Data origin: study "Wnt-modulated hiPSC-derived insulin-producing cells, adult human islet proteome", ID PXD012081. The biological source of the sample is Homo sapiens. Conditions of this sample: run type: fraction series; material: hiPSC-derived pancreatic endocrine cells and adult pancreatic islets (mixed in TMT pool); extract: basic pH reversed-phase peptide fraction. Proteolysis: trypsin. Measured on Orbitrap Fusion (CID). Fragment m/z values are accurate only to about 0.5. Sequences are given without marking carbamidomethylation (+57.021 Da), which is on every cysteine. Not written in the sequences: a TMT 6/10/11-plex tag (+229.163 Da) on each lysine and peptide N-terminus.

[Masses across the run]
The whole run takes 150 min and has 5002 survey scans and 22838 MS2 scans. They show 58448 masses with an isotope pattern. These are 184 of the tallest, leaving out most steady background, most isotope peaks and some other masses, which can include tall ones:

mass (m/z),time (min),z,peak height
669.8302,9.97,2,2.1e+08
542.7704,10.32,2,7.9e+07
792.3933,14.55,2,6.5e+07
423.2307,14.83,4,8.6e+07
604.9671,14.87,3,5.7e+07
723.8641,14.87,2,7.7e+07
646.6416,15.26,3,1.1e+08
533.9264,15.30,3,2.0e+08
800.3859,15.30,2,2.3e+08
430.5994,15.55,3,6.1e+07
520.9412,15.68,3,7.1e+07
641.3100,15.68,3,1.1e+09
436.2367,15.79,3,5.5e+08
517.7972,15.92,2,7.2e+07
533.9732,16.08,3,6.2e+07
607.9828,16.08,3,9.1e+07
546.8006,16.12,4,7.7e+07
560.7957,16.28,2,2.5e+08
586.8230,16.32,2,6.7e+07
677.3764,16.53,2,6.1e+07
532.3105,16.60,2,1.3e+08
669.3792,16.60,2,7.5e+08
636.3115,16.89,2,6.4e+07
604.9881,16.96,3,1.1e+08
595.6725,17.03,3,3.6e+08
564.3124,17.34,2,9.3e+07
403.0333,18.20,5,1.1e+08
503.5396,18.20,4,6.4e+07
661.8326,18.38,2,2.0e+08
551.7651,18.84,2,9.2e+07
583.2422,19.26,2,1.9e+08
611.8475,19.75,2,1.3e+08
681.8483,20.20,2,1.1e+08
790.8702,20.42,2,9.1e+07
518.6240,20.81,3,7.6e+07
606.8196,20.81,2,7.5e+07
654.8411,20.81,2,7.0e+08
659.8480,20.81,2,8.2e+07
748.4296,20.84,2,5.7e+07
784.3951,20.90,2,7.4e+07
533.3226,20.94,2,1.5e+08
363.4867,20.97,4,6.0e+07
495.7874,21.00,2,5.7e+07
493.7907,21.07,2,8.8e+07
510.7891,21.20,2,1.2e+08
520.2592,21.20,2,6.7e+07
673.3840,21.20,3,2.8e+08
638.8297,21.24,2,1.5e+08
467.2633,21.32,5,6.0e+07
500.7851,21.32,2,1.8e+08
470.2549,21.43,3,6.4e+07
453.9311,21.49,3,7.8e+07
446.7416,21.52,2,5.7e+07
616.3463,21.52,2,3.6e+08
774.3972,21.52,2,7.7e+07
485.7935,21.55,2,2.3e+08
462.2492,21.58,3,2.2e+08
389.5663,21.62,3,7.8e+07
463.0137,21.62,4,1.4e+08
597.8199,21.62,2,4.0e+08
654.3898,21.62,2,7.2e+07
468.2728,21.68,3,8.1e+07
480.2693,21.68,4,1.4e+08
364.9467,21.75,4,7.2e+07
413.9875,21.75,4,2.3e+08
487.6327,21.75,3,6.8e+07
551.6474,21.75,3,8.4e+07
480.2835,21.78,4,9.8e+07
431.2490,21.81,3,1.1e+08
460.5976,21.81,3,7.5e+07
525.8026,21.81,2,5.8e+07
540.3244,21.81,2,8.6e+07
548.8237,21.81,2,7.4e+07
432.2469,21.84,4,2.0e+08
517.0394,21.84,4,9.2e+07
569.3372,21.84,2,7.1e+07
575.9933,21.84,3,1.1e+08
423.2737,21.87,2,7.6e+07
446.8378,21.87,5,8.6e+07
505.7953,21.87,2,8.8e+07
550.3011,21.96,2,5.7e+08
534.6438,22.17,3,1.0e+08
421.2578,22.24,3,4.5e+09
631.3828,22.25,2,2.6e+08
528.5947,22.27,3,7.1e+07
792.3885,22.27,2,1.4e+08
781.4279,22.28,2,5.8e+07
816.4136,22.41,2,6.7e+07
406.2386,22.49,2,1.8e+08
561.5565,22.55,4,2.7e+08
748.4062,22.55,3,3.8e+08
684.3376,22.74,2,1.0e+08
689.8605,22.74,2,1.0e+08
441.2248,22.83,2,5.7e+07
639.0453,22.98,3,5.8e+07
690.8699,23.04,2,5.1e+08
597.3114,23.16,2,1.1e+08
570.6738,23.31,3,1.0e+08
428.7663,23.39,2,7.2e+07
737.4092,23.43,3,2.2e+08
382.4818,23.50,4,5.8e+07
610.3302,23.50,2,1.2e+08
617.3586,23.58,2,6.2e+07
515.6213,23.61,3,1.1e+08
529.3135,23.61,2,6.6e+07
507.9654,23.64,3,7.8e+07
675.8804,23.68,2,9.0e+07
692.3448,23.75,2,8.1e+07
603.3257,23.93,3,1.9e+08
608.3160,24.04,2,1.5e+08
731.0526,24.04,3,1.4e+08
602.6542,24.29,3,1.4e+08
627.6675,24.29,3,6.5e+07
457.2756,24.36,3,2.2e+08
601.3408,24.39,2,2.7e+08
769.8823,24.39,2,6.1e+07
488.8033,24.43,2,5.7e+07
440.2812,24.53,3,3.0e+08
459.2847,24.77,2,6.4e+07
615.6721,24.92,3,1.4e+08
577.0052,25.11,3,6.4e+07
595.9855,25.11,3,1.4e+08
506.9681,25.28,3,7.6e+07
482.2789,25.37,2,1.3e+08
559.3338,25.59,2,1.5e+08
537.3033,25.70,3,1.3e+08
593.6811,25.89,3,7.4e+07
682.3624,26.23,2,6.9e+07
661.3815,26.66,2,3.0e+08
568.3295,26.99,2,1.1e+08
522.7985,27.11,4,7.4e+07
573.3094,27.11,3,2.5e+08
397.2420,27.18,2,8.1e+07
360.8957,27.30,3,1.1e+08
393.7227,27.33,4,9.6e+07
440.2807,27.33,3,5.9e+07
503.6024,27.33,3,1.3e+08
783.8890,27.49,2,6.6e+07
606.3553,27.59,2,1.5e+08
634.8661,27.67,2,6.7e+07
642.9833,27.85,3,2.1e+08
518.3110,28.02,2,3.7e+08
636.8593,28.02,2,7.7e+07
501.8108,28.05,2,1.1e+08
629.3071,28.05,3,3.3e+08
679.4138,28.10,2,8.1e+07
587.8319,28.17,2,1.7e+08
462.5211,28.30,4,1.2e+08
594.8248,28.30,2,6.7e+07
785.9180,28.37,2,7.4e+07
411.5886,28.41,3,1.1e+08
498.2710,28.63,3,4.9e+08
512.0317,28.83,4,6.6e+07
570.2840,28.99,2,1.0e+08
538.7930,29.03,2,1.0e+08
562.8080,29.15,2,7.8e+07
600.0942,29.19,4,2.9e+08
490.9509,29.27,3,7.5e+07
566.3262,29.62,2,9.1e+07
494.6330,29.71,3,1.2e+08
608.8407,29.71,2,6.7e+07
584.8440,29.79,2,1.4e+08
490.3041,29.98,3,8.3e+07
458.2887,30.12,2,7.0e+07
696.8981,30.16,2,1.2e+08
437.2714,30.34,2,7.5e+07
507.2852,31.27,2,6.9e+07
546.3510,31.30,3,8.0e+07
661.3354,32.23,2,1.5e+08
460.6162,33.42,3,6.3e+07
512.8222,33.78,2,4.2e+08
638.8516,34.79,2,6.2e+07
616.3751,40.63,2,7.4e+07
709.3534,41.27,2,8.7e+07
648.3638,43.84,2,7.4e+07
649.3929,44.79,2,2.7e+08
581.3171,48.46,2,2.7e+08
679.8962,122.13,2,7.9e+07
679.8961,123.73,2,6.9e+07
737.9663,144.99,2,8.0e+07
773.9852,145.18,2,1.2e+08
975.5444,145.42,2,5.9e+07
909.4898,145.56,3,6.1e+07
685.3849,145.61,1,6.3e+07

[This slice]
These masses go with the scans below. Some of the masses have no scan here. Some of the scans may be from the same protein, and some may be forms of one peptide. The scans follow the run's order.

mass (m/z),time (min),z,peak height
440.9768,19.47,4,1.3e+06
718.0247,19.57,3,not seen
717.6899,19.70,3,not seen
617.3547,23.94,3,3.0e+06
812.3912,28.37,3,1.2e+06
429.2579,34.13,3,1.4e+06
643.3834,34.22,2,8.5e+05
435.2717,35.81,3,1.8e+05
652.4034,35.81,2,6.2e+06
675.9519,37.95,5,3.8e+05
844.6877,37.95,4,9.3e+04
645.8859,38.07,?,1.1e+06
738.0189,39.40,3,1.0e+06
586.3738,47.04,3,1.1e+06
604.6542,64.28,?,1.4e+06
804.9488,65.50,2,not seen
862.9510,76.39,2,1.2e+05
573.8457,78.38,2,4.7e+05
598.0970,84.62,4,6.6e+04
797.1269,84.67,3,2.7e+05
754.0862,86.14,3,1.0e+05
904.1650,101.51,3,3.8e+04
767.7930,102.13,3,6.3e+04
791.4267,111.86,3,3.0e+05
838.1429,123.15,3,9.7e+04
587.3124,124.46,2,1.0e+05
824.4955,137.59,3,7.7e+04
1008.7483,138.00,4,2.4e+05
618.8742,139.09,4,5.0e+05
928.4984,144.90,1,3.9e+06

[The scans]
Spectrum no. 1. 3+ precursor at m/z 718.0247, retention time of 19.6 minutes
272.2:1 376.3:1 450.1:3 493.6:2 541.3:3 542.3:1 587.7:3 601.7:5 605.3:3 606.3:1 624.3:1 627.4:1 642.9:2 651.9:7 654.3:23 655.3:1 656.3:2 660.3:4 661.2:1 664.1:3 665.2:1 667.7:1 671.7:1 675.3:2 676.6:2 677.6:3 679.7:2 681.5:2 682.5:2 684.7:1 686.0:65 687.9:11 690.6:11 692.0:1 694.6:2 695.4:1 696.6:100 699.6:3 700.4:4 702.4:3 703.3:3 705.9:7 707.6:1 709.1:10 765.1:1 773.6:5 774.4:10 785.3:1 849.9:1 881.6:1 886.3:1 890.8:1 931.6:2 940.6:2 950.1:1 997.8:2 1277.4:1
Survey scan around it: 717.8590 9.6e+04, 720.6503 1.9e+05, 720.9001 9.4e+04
Peptide: RLAAQESSETEDM[Oxidation]SVPR selected as M+1 [0.80]; or something unlisted [0.20]
From: WASH complex subunit 2A (WASHC2A, Q641Q2), if the peptide is right
Peaks accounted for: 651.9: b10^2 | 601.7: b9^2 | 605.3: y5 | 703.3: y6-NH3 | 702.4: y6-H2O | 450.1: b6^2 | 940.6: b15^2 | 931.6: b15-H2O^2 | 493.6: b7^2 | 606.3: y5+i

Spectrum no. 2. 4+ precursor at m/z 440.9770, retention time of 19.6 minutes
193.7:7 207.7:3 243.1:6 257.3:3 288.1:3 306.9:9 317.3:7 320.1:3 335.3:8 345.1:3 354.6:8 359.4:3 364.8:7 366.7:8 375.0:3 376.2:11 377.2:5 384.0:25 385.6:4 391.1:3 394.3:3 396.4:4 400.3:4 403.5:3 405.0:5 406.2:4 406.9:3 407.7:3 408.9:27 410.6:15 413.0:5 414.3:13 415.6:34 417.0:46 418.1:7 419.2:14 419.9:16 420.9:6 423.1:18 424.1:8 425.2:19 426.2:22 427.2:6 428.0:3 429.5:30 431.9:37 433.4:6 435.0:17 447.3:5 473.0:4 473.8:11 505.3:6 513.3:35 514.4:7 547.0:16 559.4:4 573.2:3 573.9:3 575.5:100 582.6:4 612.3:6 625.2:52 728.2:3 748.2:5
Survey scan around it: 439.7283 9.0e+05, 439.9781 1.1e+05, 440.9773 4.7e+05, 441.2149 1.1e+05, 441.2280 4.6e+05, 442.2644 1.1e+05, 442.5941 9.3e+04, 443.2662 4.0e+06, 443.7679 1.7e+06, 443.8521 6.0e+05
Peptide: SPVVGFDPHHHM[Oxidation]R [0.98]
From: Transducin-like enhancer protein 4 (TLE4, Q04727)
Peaks accounted for: 575.5: y9^2 | 625.2: y10^2 | 417.0: y10^3 | 513.3: b3 | 415.6: y6^2 | 408.9: b6^2 | 384.0: y9^3 | 435.0: b10^3 | 547.0: y8^2 | 414.3: b2 | 306.9: b4^2 | 335.3: b5^2 | 317.3: b1 | 514.4: b3+i | 612.3: b4

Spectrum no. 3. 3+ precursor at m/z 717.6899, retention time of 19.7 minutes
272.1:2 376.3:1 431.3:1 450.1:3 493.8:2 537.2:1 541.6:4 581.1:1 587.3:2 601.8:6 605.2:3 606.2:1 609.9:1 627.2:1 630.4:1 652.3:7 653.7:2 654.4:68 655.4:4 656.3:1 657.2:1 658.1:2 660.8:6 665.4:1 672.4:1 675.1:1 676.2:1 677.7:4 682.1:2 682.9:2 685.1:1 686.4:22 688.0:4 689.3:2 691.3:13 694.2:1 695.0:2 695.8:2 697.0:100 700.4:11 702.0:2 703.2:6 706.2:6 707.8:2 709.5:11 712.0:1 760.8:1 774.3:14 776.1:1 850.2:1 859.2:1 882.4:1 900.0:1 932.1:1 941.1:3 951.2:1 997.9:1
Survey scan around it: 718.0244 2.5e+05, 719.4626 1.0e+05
Peptide: RLAAQESSETEDM[Oxidation]SVPR [0.90]
From: WASH complex subunit 2A (WASHC2A, Q641Q2)
Peaks accounted for: 774.3: b12^2 | 652.3: b10^2 | 703.2: y6-NH3 | 450.1: b6^2 | 605.2: y5

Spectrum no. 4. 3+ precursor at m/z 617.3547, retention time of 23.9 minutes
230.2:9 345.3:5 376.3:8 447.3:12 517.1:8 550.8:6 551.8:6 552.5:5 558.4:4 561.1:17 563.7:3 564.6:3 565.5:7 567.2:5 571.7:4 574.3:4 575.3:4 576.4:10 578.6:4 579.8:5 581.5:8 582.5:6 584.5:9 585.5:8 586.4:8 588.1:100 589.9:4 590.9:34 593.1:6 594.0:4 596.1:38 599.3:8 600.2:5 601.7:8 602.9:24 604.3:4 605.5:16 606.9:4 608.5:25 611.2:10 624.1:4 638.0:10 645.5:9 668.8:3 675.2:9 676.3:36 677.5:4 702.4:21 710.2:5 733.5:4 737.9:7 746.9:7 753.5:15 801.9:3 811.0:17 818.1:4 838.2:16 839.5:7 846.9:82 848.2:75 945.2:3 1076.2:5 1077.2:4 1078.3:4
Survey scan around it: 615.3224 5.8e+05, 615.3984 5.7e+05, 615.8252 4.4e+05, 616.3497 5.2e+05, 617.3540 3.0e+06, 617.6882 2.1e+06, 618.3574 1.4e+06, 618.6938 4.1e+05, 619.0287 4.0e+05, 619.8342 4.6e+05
Peptide: DSEDAAKVEAK [0.99]
From: Cullin-7 (CUL7, Q14999)
Peaks accounted for: 588.1: y7^2 or b7^2 | 676.3: b4 | 702.4: b9^2 | 561.1: b3 | 753.5: y10^2 | 447.3: y2 | 638.0: b8^2 | 576.4: y3 | 645.5: y8^2 | 376.3: y1 | 517.1: y5^2 | 737.9: b10^2 | 345.3: b1 | 552.5: y6^2 | 677.5: b4+i | 558.4: y3-H2O

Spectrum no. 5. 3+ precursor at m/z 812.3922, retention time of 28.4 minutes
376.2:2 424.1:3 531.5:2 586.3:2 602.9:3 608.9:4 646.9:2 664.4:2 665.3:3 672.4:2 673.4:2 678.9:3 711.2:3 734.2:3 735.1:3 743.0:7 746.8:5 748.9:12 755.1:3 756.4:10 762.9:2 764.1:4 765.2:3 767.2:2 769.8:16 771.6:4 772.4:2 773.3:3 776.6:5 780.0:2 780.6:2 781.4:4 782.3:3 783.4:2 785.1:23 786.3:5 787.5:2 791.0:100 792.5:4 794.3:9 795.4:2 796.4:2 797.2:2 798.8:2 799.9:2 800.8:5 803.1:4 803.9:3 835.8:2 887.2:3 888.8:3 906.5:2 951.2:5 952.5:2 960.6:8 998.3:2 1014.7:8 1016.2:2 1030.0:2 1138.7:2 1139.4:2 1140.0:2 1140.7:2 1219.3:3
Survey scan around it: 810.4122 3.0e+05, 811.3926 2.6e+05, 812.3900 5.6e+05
Peptide: QLDM[Oxidation]DLEEHQGEM[Oxidation]NQK [0.99]
From: Intraflagellar transport protein 74 homolog (IFT74, Q96LB3)
Peaks accounted for: 794.3: y11^2 | 743.0: b10^2 | 608.9: y8^2 | 678.9: b9^2 | 586.3: b3

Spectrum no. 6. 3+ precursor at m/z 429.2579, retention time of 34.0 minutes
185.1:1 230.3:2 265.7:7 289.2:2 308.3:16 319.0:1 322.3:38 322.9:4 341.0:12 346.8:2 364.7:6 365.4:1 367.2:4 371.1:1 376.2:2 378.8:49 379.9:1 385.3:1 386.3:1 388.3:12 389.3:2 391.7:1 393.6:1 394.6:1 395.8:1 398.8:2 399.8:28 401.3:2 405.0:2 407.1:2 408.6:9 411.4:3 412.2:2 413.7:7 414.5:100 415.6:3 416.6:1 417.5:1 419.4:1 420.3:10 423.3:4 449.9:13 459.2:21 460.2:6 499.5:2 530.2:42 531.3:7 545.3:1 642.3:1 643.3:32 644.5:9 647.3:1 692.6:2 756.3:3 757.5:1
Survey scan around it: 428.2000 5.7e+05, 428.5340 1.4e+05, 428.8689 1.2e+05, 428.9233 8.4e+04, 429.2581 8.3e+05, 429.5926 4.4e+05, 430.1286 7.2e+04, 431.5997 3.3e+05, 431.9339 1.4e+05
Peptide: HYLLAAVNR [0.99]
From: Tetratricopeptide repeat protein 9C (TTC9C, Q8N5M4)
Peaks accounted for: 414.5: b5^2 | 378.8: y7^2 or b4^2 | 530.2: y5 or b2 | 322.3: y6^2 or b3^2 | 643.3: y6 or b3 | 459.2: y4 | 449.9: b6^2 | 388.3: y3 | 367.2: b1 | 289.2: y2 | 389.3: y3+i

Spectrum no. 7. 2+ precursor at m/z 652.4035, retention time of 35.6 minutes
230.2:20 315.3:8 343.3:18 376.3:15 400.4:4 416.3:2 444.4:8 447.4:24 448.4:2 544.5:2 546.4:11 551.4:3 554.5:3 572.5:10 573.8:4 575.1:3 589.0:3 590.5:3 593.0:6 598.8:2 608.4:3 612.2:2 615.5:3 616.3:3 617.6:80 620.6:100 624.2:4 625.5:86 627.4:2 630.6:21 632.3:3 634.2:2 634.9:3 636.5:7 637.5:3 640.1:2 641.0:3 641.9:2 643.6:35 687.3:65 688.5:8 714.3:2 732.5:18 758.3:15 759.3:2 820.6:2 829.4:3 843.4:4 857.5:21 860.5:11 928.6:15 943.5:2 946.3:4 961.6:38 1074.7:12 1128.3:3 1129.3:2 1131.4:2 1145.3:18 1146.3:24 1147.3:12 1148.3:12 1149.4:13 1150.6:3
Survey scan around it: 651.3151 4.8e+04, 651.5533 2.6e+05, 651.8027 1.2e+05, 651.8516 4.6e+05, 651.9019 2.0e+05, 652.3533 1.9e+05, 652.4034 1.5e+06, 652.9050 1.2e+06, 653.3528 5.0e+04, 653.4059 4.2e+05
Peptide: LTQDAVAK [0.99]
From: RNA transcription, translation and transport factor protein (RTRAF, Q9Y224)
Peaks accounted for: 617.6: y4 | 687.3: b4 | 961.6: y7 | 643.6: precursor-H2O^2 | 447.4: y2 | 857.5: b6 | 343.3: b1 | 732.5: y5 | 928.6: b7 | 376.3: y1 | 758.3: b5 | 860.5: y6 | 546.4: y3 | 572.5: b3 | 315.3: a1 | 688.5: b4+i | 444.4: b2 | 554.5: b3-H2O | 943.5: y7-H2O | 759.3: b5+i | 416.3: a2 | 448.4: y2+i | 544.5: a3

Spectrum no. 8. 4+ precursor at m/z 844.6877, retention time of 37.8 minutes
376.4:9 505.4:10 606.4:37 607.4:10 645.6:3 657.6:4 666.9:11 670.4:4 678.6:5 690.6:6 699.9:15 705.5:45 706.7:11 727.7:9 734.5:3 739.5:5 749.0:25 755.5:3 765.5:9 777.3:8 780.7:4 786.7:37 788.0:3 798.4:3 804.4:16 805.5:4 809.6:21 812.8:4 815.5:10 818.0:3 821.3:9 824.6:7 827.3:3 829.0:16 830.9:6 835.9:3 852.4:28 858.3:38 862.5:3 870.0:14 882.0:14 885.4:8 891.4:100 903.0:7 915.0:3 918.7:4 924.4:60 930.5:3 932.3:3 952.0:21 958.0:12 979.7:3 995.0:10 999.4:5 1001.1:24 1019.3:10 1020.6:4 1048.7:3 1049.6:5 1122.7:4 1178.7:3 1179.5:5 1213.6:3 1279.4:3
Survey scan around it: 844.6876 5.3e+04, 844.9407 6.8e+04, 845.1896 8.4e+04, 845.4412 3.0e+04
Peptide: M[Oxidation]PSHQGAEQQQQQHHVFISQVVTEK [0.99]
From: Protein transport protein Sec31A (SEC31A, O94979)
Peaks accounted for: 891.4: y13^2 or b21^3 | 924.4: b22^3 | 705.5: y4 | 858.3: b20^3 | 606.4: y3 | 786.7: b18^3 | 749.0: b17^3 | 699.9: b16^3 | 882.0: y13-H2O^2 | 958.0: b23^3 | 666.9: b15^3 | 505.4: y2 | 1019.3: y15^2 | 815.5: b19^3 | 607.4: y3+i | 376.4: y1 | 765.5: y17^3 | 999.4: b15^2 | 1122.7: b17^2 | 862.5: b13^2 | 734.5: b11^2 | 1213.6: b19-H2O^2 | 818.0: y12-H2O^2

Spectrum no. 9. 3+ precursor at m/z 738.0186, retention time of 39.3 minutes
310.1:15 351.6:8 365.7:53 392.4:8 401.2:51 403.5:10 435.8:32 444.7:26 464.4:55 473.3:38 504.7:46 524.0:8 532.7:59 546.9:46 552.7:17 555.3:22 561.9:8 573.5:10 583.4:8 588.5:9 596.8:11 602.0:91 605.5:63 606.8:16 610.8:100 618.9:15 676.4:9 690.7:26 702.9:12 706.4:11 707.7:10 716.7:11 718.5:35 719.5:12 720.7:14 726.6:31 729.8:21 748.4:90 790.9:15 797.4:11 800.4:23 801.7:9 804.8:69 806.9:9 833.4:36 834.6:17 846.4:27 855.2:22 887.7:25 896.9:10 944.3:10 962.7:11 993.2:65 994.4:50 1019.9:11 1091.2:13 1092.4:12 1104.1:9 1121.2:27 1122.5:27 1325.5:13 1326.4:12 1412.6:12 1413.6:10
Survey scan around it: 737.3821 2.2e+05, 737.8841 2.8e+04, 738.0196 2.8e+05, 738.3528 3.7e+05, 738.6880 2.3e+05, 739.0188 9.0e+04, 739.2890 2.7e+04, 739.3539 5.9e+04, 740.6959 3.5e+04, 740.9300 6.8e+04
Peptide: FSHQASGFQCDLTTNNR [0.99]
From: Poly(A) RNA polymerase, mitochondrial (MTPAP, Q9NVV4)
Peaks accounted for: 610.8: b9^2 | 804.8: b12^2 | 605.5: y5 | 464.4: b2 | 365.7: b4^2 | 401.2: b5^2 | 833.4: y7 | 718.5: y6 | 690.7: b10^2 | 887.7: b6 | 800.4: b5 | 855.2: b13^2 | 1412.6: y12 | 719.5: y6+i | 962.7: b15^2 | 1019.9: b16^2 | 403.5: y3 | 573.5: a3 | 1413.6: y12+i | 583.4: b3-H2O

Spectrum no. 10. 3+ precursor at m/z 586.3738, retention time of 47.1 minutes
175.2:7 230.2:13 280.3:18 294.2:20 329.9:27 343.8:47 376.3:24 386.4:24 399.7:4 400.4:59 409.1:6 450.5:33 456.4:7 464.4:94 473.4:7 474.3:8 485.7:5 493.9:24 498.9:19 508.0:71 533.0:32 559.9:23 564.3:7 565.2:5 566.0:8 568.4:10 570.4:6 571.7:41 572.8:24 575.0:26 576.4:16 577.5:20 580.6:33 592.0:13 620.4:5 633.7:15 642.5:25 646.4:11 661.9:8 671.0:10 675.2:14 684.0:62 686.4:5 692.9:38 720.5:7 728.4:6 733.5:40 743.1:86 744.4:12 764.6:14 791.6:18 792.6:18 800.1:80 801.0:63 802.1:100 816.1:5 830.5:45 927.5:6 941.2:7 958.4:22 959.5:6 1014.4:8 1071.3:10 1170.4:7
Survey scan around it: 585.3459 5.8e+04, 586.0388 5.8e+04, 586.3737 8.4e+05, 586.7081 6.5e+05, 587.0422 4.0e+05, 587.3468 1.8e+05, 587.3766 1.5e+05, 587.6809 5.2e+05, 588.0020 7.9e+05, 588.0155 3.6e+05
Peptide: KVLQSPATTVVR [0.99]
From: Polyribonucleotide nucleotidyltransferase 1, mitochondrial (PNPT1, Q8TCS8)
Peaks accounted for: 464.4: b4^2 | 508.0: b5^2 | 684.0: b9-H2O^2 | 400.4: b3^2 | 343.8: b2^2 | 830.5: y8 | 733.5: b10-H2O^2 | 692.9: b9^2 | 580.6: precursor-H2O^3 | 575.0: y5 | 642.5: b8^2 | 958.4: y9 | 294.2: b1^2 | 592.0: b7^2 | 646.4: y6 | 1071.3: y10 | 1014.4: b5 | 474.3: y4 | 1170.4: y11 | 175.2: y1 | 959.5: y9+i | 927.5: b4 | 686.4: b2

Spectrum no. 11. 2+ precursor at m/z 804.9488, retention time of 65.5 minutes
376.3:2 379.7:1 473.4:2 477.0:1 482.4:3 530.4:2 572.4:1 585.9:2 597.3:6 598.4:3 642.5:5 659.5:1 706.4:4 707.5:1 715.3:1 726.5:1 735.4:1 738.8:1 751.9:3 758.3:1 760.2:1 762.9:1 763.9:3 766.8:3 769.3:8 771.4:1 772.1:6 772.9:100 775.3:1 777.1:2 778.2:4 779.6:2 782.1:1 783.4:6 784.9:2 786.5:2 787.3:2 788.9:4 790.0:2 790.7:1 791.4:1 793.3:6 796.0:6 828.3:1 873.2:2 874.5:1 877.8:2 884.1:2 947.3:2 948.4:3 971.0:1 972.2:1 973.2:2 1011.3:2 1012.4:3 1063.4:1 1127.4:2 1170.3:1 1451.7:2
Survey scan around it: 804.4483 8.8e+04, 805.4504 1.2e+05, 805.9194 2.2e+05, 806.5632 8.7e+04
Peptide: HDDYLVM[Oxidation]LK selected as M+1 [0.65]; or something unlisted [0.35]
From: RNA transcription, translation and transport factor protein (RTRAF, Q9Y224), if the peptide is right
Peaks accounted for: 597.3: b3 | 598.4: b3+i | 482.4: b2

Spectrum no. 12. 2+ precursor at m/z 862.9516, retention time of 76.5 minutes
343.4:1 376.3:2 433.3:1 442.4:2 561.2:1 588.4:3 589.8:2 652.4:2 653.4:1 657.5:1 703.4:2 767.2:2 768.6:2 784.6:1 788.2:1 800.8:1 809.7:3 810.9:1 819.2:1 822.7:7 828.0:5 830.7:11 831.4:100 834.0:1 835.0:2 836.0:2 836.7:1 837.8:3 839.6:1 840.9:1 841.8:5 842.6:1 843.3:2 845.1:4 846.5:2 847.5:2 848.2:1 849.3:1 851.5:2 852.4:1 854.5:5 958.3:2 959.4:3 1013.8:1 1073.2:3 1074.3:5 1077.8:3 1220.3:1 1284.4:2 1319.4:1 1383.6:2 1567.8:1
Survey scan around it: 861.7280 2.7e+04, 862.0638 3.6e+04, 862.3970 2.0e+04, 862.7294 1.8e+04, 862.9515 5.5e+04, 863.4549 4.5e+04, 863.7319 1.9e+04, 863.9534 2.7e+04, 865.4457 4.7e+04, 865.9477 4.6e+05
Peptide: IVTNWDDM[Oxidation]EK [0.90]
From: Actin, cytoplasmic 2 (ACTG1, P63261) (or a close relative)
Peaks accounted for: 1073.2: b7 | 652.4: y3 | 767.2: y4 | 376.3: y1 | 958.3: b6 | 843.3: b5 | 653.4: y3+i

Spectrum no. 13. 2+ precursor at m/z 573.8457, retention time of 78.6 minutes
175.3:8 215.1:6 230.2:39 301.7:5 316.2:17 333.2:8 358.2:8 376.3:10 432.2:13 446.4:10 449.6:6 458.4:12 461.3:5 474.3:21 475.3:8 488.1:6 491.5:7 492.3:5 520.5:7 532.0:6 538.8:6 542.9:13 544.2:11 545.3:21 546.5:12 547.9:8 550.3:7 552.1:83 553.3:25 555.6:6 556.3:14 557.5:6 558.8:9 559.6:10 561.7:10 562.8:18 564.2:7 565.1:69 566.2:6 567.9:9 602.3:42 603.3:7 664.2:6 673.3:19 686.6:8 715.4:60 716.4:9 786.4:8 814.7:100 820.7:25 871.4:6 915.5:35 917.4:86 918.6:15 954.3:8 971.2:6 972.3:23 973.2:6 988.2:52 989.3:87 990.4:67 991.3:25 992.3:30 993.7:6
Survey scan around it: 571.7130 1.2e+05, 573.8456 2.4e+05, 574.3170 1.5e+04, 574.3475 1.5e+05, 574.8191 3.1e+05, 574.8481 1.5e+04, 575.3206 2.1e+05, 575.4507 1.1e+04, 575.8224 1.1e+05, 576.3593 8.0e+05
Peptide: PFQLVTGR [0.99]
From: Alcohol dehydrogenase class-3 (ADH5, P11766)
Peaks accounted for: 814.7: b5 | 565.1: precursor-H2O^2 | 715.4: b4 | 602.3: b3 | 915.5: b6 | 545.3: y5 | 474.3: b2 | 673.3: y6 | 316.2: y3-NH3 | 432.2: y4 | 446.4: a2 | 716.4: b4+i | 333.2: y3 | 175.3: y1 | 475.3: b2+i | 603.3: b3+i | 215.1: y2-NH3

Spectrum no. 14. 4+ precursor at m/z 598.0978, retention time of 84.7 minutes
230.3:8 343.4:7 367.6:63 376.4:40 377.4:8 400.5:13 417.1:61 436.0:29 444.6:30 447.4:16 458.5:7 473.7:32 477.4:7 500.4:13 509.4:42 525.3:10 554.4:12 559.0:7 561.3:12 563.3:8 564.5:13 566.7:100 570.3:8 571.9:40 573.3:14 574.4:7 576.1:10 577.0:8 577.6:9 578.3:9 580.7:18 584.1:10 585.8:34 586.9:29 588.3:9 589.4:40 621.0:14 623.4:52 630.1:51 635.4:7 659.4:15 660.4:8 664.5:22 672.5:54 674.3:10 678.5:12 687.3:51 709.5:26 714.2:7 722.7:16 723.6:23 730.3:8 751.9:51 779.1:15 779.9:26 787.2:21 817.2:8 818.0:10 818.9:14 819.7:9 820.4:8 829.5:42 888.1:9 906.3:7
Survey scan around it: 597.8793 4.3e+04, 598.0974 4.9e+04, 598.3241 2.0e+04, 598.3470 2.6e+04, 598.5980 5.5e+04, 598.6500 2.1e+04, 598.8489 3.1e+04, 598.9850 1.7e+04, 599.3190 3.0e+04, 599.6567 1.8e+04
Peptide: GSGAGGGGSAEQLDALVKK [0.99]
From: Glutaredoxin-related protein 5, mitochondrial (GLRX5, Q86SX6)
Peaks accounted for: 367.6: y2^2 | 417.1: y3^2 | 751.9: y9^2 | 687.3: b14^2 | 630.1: b13^2 or y15^3 | 509.4: b11^2 | 376.4: y1 | 444.6: b10^2 | 787.2: y10^2 | 621.0: b13-H2O^2 | 573.3: b12^2 or y12^3 | 525.3: y10^3 | 377.4: y1+i | 730.3: b8 | 817.2: b9

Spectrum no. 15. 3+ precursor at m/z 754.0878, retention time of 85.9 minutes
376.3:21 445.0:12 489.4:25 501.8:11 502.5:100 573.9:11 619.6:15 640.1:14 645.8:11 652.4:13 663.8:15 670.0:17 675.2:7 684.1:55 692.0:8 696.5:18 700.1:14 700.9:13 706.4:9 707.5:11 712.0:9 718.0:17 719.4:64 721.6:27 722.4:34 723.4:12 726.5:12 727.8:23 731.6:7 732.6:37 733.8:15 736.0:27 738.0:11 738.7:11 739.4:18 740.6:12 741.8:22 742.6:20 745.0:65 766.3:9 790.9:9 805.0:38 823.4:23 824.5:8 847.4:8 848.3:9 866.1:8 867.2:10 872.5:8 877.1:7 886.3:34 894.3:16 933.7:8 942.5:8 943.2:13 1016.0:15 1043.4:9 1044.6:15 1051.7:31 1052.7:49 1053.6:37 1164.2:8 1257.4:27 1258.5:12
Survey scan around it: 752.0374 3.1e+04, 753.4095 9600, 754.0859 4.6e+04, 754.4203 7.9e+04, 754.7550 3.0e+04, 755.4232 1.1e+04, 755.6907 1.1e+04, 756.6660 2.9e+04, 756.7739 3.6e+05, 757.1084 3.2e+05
Peptide: TAKEDFSEAGNYLK [0.99]
From: Thioredoxin domain-containing protein 16 (TXNDC16, Q9P2K2)
Peaks accounted for: 502.5: b5^2 | 719.4: b9^2 | 684.1: b8^2 | 805.0: b11^2 | 886.3: b12^2 | 489.4: y2 | 823.4: y5 | 376.3: y1 | 894.3: y6 | 619.6: b7^2 | 943.2: b13^2 | 652.4: y3 | 445.0: b4^2 | 766.3: y4 | 824.5: y5+i | 731.6: a3

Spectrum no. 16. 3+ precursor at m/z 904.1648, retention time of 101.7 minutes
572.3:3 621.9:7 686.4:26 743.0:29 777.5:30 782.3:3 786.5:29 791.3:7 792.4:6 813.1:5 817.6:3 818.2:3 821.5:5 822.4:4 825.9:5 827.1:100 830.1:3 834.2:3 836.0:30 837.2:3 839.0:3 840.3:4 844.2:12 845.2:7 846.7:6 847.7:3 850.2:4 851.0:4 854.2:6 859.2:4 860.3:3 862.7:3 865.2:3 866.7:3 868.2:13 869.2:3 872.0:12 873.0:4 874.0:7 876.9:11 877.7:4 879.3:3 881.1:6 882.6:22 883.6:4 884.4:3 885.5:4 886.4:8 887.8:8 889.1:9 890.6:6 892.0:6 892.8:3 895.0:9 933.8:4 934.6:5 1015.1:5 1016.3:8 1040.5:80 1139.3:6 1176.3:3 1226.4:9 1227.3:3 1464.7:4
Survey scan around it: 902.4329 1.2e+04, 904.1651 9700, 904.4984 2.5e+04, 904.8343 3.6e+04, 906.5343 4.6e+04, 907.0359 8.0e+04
Peptide: KQSVANGVEISVPVPSDADSPR [0.90]
From: AP-1 complex subunit mu-2 (AP1M2, Q9Y6Q5)
Peaks accounted for: 827.1: b12-H2O^2 | 1040.5: y10 | 777.5: b11-H2O^2 | 836.0: b12^2 | 786.5: b11^2 | 743.0: b10^2 | 686.4: b9^2 | 844.2: y8 | 1226.4: y12 | 845.2: y8+i | 1227.3: y12+i

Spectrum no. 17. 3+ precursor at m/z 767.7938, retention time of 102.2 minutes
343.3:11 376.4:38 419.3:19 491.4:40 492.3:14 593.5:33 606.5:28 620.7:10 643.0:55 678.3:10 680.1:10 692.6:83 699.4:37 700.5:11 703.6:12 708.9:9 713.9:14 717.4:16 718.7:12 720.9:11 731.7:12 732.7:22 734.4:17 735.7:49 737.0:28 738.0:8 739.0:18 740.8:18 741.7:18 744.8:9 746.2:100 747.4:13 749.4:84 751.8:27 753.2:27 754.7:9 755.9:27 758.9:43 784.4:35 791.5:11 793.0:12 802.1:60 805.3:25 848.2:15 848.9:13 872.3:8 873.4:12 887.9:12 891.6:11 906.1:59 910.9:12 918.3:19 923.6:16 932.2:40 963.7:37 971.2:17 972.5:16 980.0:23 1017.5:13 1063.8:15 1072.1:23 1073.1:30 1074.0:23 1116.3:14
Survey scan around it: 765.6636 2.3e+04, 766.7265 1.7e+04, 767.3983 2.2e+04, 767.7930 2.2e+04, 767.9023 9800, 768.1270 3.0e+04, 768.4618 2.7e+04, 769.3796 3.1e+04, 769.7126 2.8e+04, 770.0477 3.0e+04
Peptide: IIAGDKEVVIAQN[Deamidated]DK [0.95]
From: Protein transport protein Sec31A (SEC31A, O94979)
Peaks accounted for: 749.4: b10^2 | 692.6: b9^2 | 802.1: y10^2 | 906.1: b13^2 | 643.0: b8^2 | 491.4: y2 | 376.4: y1 | 963.7: b14^2 | 699.4: b5 | 784.4: b11^2 | 593.5: b7^2 | 606.5: y3 | 805.3: y5 | 734.4: y4 | 717.4: y4-NH3 | 923.6: y13^2 | 492.3: y2+i | 700.5: b5+i | 343.3: b1

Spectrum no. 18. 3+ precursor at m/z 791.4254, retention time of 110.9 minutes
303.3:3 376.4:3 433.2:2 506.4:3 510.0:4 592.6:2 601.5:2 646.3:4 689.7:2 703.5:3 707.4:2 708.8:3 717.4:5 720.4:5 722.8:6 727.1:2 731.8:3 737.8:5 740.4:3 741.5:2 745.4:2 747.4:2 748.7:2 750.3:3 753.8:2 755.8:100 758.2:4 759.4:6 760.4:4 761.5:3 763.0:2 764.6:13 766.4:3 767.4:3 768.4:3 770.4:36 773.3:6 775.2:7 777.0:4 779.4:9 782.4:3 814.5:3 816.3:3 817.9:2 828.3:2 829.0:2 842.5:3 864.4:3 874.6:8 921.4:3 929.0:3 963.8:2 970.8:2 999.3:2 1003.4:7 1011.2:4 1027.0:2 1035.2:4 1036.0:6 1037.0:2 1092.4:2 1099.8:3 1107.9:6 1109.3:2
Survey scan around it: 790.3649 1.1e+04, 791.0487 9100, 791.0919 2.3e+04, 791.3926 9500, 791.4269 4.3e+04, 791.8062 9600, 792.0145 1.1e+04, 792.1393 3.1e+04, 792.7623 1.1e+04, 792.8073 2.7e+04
Peptide: LYPNM[Oxidation]TAVLLHNTQLDQR [0.90]
From: Polyribonucleotide nucleotidyltransferase 1, mitochondrial (PNPT1, Q8TCS8)
Peaks accounted for: 874.6: y7 | 717.4: b4 | 303.3: y2 | 864.4: b5

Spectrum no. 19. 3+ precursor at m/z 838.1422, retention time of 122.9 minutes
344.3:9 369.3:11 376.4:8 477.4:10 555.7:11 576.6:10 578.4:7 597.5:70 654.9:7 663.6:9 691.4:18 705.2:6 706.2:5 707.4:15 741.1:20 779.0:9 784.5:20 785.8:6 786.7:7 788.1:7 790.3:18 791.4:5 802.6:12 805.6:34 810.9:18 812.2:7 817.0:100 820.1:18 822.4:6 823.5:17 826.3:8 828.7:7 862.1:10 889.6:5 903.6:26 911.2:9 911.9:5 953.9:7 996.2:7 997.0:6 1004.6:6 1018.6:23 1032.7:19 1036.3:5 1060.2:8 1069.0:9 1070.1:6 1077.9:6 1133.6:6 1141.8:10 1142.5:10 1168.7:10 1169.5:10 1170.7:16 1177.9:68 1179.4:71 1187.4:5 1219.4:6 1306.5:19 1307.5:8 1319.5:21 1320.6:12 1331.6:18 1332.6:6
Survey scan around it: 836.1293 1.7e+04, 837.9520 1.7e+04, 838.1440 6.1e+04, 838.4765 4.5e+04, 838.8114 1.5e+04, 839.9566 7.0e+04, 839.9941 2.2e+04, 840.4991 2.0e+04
Peptide: GSFGIVIEATDKETETK [0.99]
From: Serine/threonine-protein kinase 33 (STK33, Q9BYT3)
Peaks accounted for: 597.5: y6^2 | 805.6: y10^2 | 903.6: b7 or b13^2 | 1018.6: b15^2 | 741.1: y9^2 | 1032.7: b8 | 691.4: b5 | 790.3: b6 | 707.4: y4 | 477.4: y2 | 862.1: y11^2 | 1069.0: b16^2 | 376.4: y1 | 1060.2: b16-H2O^2 | 578.4: b4 | 953.9: b14^2 | 654.9: y7^2 | 791.4: b6+i | 911.9: y12^2

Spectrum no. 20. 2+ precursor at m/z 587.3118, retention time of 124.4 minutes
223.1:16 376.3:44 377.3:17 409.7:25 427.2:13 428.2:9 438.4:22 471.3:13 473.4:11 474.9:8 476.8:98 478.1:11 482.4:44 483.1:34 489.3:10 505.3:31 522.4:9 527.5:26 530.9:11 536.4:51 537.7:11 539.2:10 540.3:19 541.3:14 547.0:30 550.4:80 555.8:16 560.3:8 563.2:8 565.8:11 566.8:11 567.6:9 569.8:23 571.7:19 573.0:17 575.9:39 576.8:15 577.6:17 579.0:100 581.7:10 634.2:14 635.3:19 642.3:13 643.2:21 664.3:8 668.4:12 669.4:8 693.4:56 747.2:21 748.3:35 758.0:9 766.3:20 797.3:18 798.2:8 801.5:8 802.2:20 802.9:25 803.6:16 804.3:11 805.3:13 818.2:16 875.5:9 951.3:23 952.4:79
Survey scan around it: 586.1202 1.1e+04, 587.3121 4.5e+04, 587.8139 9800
Peptide: QLYLGM[Oxidation]FG [0.90]
From: Tetratricopeptide repeat protein 9C (TTC9C, Q8N5M4)
Peaks accounted for: 579.0: precursor-NH3^2 | 951.3: b6 | 747.2: b4 | 634.2: b3 | 471.3: b2 | 804.3: b5

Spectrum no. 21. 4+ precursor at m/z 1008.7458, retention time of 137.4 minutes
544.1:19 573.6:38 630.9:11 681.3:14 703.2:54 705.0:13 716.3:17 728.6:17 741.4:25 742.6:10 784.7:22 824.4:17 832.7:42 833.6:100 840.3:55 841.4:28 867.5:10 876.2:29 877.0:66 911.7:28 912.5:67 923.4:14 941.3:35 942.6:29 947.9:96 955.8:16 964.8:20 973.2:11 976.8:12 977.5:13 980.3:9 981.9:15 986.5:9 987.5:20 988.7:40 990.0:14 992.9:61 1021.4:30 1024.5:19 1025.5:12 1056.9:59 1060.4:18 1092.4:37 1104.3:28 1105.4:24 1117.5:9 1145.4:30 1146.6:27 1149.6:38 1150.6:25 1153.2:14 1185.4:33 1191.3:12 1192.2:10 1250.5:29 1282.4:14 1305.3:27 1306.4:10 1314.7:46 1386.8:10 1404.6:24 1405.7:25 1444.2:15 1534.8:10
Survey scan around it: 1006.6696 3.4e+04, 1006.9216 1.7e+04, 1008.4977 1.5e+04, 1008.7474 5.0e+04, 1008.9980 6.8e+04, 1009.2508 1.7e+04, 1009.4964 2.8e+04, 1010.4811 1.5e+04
Peptide: CFGFVTYSNVEEADAAM[Oxidation]AASPHAVDGN[Deamidated]TVELKR [0.70]; or something unlisted [0.30]
From: Heterogeneous nuclear ribonucleoprotein A0 (HNRNPA0, Q13151), if the peptide is right
Peaks accounted for: 833.6: y13^2 or y22^3 | 947.9: y16^2 or y25^3 | 912.5: y15^2 | 877.0: y14^2 or y23^3 | 1056.9: y18^2 | 840.3: b5 | 1314.7: y23^2 | 573.6: y8^2 | 1092.4: y19^2 | 941.3: b6 | 1185.4: y21^2 | 1021.4: y17^2 | 1104.3: b7 | 841.4: b5+i | 1305.3: b9 | 741.4: b4 | 1405.7: b10+i | 1404.6: b10 | 1105.4: b7+i | 1060.4: b17-H2O^2 | 716.3: y11^2 | 923.4: b6-H2O | 681.3: y17^3 or y10^2 | 705.0: y18^3 | 1191.3: b8 | 976.8: y26^3 | 1192.2: b8+i | 1306.4: b9+i

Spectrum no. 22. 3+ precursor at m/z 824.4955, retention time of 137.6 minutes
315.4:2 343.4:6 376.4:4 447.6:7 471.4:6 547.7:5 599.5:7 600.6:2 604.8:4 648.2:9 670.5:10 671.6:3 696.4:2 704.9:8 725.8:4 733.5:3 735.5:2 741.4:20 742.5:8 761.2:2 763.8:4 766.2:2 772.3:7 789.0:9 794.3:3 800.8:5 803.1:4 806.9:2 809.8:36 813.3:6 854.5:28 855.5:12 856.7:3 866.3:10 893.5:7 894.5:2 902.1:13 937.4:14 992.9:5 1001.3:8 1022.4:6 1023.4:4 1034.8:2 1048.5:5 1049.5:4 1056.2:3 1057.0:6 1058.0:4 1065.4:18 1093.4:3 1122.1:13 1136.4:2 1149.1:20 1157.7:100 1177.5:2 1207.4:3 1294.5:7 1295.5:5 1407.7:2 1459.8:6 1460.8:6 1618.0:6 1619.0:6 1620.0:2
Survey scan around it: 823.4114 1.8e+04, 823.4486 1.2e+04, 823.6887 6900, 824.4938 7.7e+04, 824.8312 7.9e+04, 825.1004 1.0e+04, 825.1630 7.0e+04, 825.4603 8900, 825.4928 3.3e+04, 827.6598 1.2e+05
Peptide: LQQAALPLLSNAECKK [0.99]
From: Chymotrypsinogen B2 (CTRB2, Q6GPI1) (or a close relative)
Peaks accounted for: 809.8: y10^2 | 854.5: b6 | 741.4: b5 | 1065.4: y15^2 | 937.4: y13^2 | 855.5: b6+i | 670.5: b4 | 866.3: y11^2 | 648.2: y7^2 | 1001.3: y14^2 | 742.5: b5+i | 893.5: y3 | 599.5: b3 | 1619.0: y10+i | 1618.0: y10 | 471.4: b2 | 1048.5: b15^2 | 376.4: y1 | 733.5: y2 | 671.6: b4+i | 1207.4: y6 | 894.5: y3+i | 600.6: b3+i | 761.2: y9^2 | 1407.7: y8 | 1177.5: b9

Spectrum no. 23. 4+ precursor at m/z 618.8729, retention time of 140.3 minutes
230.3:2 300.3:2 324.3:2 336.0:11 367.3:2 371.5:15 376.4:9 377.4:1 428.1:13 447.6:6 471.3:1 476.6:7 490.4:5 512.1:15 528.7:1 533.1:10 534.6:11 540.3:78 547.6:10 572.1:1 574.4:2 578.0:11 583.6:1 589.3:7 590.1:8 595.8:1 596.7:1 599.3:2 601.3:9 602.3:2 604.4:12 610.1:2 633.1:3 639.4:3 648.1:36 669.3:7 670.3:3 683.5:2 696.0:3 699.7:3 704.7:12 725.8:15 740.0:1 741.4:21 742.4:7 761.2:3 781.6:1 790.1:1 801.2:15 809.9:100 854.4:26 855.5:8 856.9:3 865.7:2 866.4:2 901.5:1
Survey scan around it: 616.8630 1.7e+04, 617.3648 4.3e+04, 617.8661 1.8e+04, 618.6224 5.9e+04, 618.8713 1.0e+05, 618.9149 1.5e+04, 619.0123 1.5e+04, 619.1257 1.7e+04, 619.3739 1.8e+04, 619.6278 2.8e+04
Peptide: LQQAALPLLSNAECKK selected as M+1 [0.99]
From: Chymotrypsinogen B2 (CTRB2, Q6GPI1) (or a close relative)
Peaks accounted for: 809.9: y10^2 | 540.3: y10^3 | 648.1: y7^2 | 854.4: b6 | 741.4: b5 | 725.8: b12^2 | 704.7: y8^2 or y15-H2O^3 | 604.4: y6^2 | 578.0: y11^3 | 547.6: y5^2 | 533.1: b8^2 | 376.4: y1 | 601.3: y12^3 | 855.5: b6+i | 589.3: b9^2 | 742.4: b5+i | 761.2: y9^2 | 633.1: b10^2 | 599.3: b3 | 377.4: y1+i

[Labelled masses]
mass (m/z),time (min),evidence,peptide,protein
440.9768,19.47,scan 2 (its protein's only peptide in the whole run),SPVVGFDPHHHM[Oxidation]R,TLE4 (rests on one peptide)
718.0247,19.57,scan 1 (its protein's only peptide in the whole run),RLAAQESSETEDM[Oxidation]SVPR selected as M+1 (uncertain),"WASHC2A, if the peptide is right (rests on one peptide)"
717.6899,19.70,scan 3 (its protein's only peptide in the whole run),RLAAQESSETEDM[Oxidation]SVPR,WASHC2A (rests on one peptide)
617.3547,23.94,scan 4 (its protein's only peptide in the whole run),DSEDAAKVEAK,CUL7 (rests on one peptide)
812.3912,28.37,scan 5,QLDM[Oxidation]DLEEHQGEM[Oxidation]NQK,IFT74
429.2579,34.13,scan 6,HYLLAAVNR,TTC9C
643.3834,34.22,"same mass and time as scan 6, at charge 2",HYLLAAVNR,TTC9C
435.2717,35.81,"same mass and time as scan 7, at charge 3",LTQDAVAK,RTRAF
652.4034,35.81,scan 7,LTQDAVAK,RTRAF
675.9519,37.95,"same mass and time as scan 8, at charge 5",M[Oxidation]PSHQGAEQQQQQHHVFISQVVTEK,SEC31A
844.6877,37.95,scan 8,M[Oxidation]PSHQGAEQQQQQHHVFISQVVTEK,SEC31A
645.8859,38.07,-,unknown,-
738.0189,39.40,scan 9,FSHQASGFQCDLTTNNR,MTPAP
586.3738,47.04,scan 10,KVLQSPATTVVR,PNPT1
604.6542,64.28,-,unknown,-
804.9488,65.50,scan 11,HDDYLVM[Oxidation]LK selected as M+1 (uncertain),"RTRAF, if the peptide is right"
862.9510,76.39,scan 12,IVTNWDDM[Oxidation]EK,ACTG1 (or a close relative)
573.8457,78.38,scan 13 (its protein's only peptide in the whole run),PFQLVTGR,ADH5 (rests on one peptide)
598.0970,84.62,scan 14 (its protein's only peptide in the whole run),GSGAGGGGSAEQLDALVKK,GLRX5 (rests on one peptide)
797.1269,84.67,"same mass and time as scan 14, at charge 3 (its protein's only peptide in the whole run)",GSGAGGGGSAEQLDALVKK,GLRX5 (rests on one peptide)
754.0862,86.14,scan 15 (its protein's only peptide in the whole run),TAKEDFSEAGNYLK,TXNDC16 (rests on one peptide)
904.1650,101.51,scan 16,KQSVANGVEISVPVPSDADSPR,AP1M2
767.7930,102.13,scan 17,IIAGDKEVVIAQN[Deamidated]DK,SEC31A
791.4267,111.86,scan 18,LYPNM[Oxidation]TAVLLHNTQLDQR,PNPT1
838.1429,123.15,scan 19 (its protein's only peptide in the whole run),GSFGIVIEATDKETETK,STK33 (rests on one peptide)
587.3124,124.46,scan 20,QLYLGM[Oxidation]FG,TTC9C
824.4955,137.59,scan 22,LQQAALPLLSNAECKK,CTRB2 (or a close relative)
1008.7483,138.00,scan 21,CFGFVTYSNVEEADAAM[Oxidation]AASPHAVDGN[Deamidated]TVELKR (uncertain),"HNRNPA0, if the peptide is right"
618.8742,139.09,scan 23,LQQAALPLLSNAECKK selected as M+1,CTRB2 (or a close relative)
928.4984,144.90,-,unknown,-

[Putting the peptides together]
- Scans 6 and 20: 2 peptides of Tetratricopeptide repeat protein 9C (TTC9C, Q8N5M4). These scans cover residues 129-137 and 164-171 of its 171 residues.
- Scans 8 and 17: 2 peptides of Protein transport protein Sec31A (SEC31A, O94979). These scans cover residues 106-120 and 412-436 of its 1220 residues.
- Scans 10 and 18: 2 peptides of Polyribonucleotide nucleotidyltransferase 1, mitochondrial (PNPT1, Q8TCS8). These scans cover residues 698-715 and 750-761 of its 783 residues.